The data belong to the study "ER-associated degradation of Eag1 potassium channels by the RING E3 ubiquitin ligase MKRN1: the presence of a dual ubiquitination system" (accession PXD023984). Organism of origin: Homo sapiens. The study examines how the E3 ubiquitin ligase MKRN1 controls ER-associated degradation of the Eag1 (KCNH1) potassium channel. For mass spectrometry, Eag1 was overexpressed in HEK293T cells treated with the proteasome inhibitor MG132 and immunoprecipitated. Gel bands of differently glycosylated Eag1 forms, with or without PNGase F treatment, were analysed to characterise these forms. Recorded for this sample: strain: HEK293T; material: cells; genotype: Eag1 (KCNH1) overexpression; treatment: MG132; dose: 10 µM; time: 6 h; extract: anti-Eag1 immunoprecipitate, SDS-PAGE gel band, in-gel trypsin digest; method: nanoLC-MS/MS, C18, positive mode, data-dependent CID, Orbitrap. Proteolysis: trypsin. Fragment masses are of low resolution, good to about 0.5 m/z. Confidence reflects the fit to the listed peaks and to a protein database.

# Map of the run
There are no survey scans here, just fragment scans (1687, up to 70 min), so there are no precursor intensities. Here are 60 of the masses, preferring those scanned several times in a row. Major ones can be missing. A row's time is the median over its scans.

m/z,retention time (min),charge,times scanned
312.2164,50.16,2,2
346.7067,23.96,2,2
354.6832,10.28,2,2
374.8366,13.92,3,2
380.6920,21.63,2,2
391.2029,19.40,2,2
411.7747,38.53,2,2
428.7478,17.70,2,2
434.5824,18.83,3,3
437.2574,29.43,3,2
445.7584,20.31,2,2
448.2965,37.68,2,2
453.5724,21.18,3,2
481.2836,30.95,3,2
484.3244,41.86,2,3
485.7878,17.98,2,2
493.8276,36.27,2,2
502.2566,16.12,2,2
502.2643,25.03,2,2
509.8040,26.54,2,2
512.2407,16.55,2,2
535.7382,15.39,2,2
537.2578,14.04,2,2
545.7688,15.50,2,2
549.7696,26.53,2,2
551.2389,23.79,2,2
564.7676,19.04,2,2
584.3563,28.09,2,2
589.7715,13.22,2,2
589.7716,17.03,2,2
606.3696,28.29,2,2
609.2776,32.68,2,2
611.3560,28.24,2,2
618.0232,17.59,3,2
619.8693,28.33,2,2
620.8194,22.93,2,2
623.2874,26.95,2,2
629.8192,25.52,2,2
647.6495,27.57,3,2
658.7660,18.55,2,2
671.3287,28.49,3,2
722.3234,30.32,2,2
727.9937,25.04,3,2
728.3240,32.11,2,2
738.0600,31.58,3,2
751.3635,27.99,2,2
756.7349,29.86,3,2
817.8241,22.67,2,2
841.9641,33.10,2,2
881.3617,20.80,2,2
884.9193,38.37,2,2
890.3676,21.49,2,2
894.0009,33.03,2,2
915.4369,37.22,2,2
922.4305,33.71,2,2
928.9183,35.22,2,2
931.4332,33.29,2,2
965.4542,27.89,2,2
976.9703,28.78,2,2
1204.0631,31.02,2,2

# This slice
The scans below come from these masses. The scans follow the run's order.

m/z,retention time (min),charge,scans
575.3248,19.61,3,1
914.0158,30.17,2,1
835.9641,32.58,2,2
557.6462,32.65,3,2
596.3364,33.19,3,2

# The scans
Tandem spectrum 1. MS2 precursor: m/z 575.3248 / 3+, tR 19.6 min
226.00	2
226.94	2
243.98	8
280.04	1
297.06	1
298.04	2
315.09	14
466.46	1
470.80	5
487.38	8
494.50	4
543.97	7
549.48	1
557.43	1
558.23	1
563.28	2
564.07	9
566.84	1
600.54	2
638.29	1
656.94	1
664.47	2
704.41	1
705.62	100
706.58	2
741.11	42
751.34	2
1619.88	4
Matched peaks: 705.62 y12(2+); 741.11 y13(2+); 315.09 b3; 487.38 y8(2+); 243.98 b2; 543.97 y9(2+); 470.80 y12(3+); 494.50 y13(3+); 600.54 y10(2+); 298.04 b3-17; 226.00 b2-18; 664.47 y5; 751.34 b7; 638.29 b6
Call: NEAPLILPPDHPVRR [very strong]

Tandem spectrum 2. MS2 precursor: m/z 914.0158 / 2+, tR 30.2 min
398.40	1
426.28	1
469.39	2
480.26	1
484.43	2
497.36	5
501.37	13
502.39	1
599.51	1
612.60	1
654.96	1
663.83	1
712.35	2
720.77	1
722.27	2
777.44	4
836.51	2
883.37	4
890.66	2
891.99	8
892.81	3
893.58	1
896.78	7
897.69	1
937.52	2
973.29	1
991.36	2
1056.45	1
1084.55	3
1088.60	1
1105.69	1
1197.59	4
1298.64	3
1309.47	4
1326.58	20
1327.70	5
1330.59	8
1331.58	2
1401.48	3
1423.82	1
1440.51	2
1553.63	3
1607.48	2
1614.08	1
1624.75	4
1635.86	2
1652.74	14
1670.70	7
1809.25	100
Matched peaks: 1326.58 b12; 1652.74 b15; 501.37 y4; 1330.59 y11; 1670.70 y15; 1327.70 b12 13C; 497.36 b5; 1197.59 b11; 1309.47 b12-17; 1624.75 a15; 777.44 b14(2+); 1401.48 y12; 1084.55 b10; 1553.63 b14; 1298.64 a12; 1440.51 b13; 937.52 b9; 1331.58 y11 13C; 502.39 y4 13C
Call: RGLVAPQNTFLENIVR [very strong]

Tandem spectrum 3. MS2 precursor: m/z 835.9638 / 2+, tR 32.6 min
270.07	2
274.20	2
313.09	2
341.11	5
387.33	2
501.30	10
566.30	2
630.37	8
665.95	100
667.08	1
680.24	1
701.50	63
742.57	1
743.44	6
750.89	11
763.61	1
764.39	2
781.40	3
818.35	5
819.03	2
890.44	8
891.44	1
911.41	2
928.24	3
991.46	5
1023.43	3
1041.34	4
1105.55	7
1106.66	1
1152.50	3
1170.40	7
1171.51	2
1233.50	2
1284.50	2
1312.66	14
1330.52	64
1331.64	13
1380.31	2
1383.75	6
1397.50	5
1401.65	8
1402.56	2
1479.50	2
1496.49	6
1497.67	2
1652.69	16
Relative to scan 2, the neutral mass is about 156.10 Da lighter. The peaks in common include that scan's y4, y11 and y12. Moved by the same mass: that scan's b5 to 341.11 (b4 here), b9 to 781.40 (b8 here), b10 to 928.24 (b9 here), b11 to 1041.34 (b10 here), b12 to 1170.40 (b11 here).
Matched peaks: 665.95 y11(2+); 1330.52 y11; 701.50 y12(2+); 1312.66 y11-18; 1331.64 y11 13C; 750.89 y13(2+); 501.30 y4; 1401.65 y12; 630.37 y5; 890.44 y7; 1170.40 b11; 1105.55 y9; 1383.75 y12-18; 1496.49 b14; 743.44 y6; 991.46 y8; 341.11 b4; 1397.50 b13; 1041.34 b10; 1023.43 b10-18; 781.40 b8; 928.24 b9; 1152.50 b11-18; 1479.50 b14-17; 764.39 b8-17; 1233.50 y10; 270.07 b3; 313.09 a4; 911.41 b9-17; 1284.50 b12; 566.30 b6; 274.20 y2; 1497.67 b14 13C; 1402.56 y12 13C; 1171.51 b11 13C; 680.24 b7; 891.44 y7 13C; 1106.66 y9 13C
Call: GLVAPQNTFLENIVR [very strong]

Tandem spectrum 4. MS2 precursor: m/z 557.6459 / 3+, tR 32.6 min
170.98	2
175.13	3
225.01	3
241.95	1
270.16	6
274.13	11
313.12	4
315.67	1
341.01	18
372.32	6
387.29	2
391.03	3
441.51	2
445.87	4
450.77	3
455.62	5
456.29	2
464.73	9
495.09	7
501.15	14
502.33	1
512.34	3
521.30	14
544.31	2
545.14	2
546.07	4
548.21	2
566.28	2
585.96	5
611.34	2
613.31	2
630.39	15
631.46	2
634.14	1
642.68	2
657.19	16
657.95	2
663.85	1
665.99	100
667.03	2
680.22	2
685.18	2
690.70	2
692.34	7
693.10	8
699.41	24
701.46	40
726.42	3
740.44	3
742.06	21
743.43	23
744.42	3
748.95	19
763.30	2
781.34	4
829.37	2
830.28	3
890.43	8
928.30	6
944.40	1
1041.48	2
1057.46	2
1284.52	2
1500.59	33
The same neutral mass as scan 3, at another charge and at about the same time. Shared peaks include scan 3's b12, y2, y4, y5, y6, y7, y11(2+) and y12(2+).
Matched peaks: 665.99 y11(2+); 701.46 y12(2+); 1500.59 y13; 699.41 b13(2+); 743.43 y6; 742.06 y13-18(2+); 748.95 b14(2+); 341.01 b4 or b7(2+); 657.19 y11-18(2+) or y11-17(2+); 630.39 y5; 521.30 b10(2+); 501.15 y4; 274.13 y2; 464.73 b9(2+); 890.43 y7; 692.34 y12-18(2+); 270.16 b3; 928.30 b9; 372.32 y6(2+); 585.96 b11(2+); 455.62 b9-18(2+); 313.12 a4; 781.34 b8; 445.87 y7(2+); 512.34 b10-18(2+); 726.42 y6-17; 744.42 y6 13C; 175.13 y1; 548.21 b6-18; 387.29 y3; 170.98 b2; 680.22 b7; 1284.52 b12; 1041.48 b10; 631.46 y5 13C; 502.33 y4 13C
Call: GLVAPQNTFLENIVR [very strong]

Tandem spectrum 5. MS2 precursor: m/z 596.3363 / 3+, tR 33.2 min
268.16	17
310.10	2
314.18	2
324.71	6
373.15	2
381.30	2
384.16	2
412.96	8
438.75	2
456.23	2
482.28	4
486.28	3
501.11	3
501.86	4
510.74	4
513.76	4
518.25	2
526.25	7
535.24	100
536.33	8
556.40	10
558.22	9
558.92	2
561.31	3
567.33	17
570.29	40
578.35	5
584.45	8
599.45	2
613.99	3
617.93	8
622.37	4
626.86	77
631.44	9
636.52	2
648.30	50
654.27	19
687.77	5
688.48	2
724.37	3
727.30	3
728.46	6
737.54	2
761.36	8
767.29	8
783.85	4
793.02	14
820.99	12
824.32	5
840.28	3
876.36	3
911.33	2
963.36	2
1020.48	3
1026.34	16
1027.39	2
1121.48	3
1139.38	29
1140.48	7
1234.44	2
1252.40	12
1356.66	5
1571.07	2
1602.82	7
Matched peaks: 535.24 y4; 626.86 b12(2+); 648.30 y5; 570.29 b11(2+); 1139.38 b11; 654.27 b6; 567.33 y10(2+); 268.16 y4(2+); 1026.34 b10; 793.02 y14-18(2+); 1252.40 b12; 820.99 b15(2+); 631.44 y11(2+); 558.22 y10-18(2+); 617.93 b12-18(2+); 536.33 y4 13C; 767.29 b7; 761.36 y6; 526.25 b5; 1602.82 y14; 1140.48 b11 13C; 324.71 y5(2+); 728.46 y13-18(2+); 1356.66 y12-18; 687.77 y12(2+); 824.32 b8; 510.74 y9(2+); 622.37 y11-18(2+); 482.28 y8(2+); 501.86 y9-18(2+); 513.76 b10(2+); 1020.48 y9; 876.36 y7; 561.31 b11-18(2+); 1121.48 b11-18; 310.10 y2; 1027.39 b10 13C; 438.75 y7(2+); 737.54 y13(2+); 314.18 b3; 911.33 b9; 963.36 y8
Call: LAEVLQLGSDILPQYK [very strong]

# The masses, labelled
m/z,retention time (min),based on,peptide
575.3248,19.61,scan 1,NEAPLILPPDHPVRR
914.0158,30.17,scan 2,RGLVAPQNTFLENIVR
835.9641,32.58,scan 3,GLVAPQNTFLENIVR
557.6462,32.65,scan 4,GLVAPQNTFLENIVR
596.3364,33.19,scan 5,LAEVLQLGSDILPQYK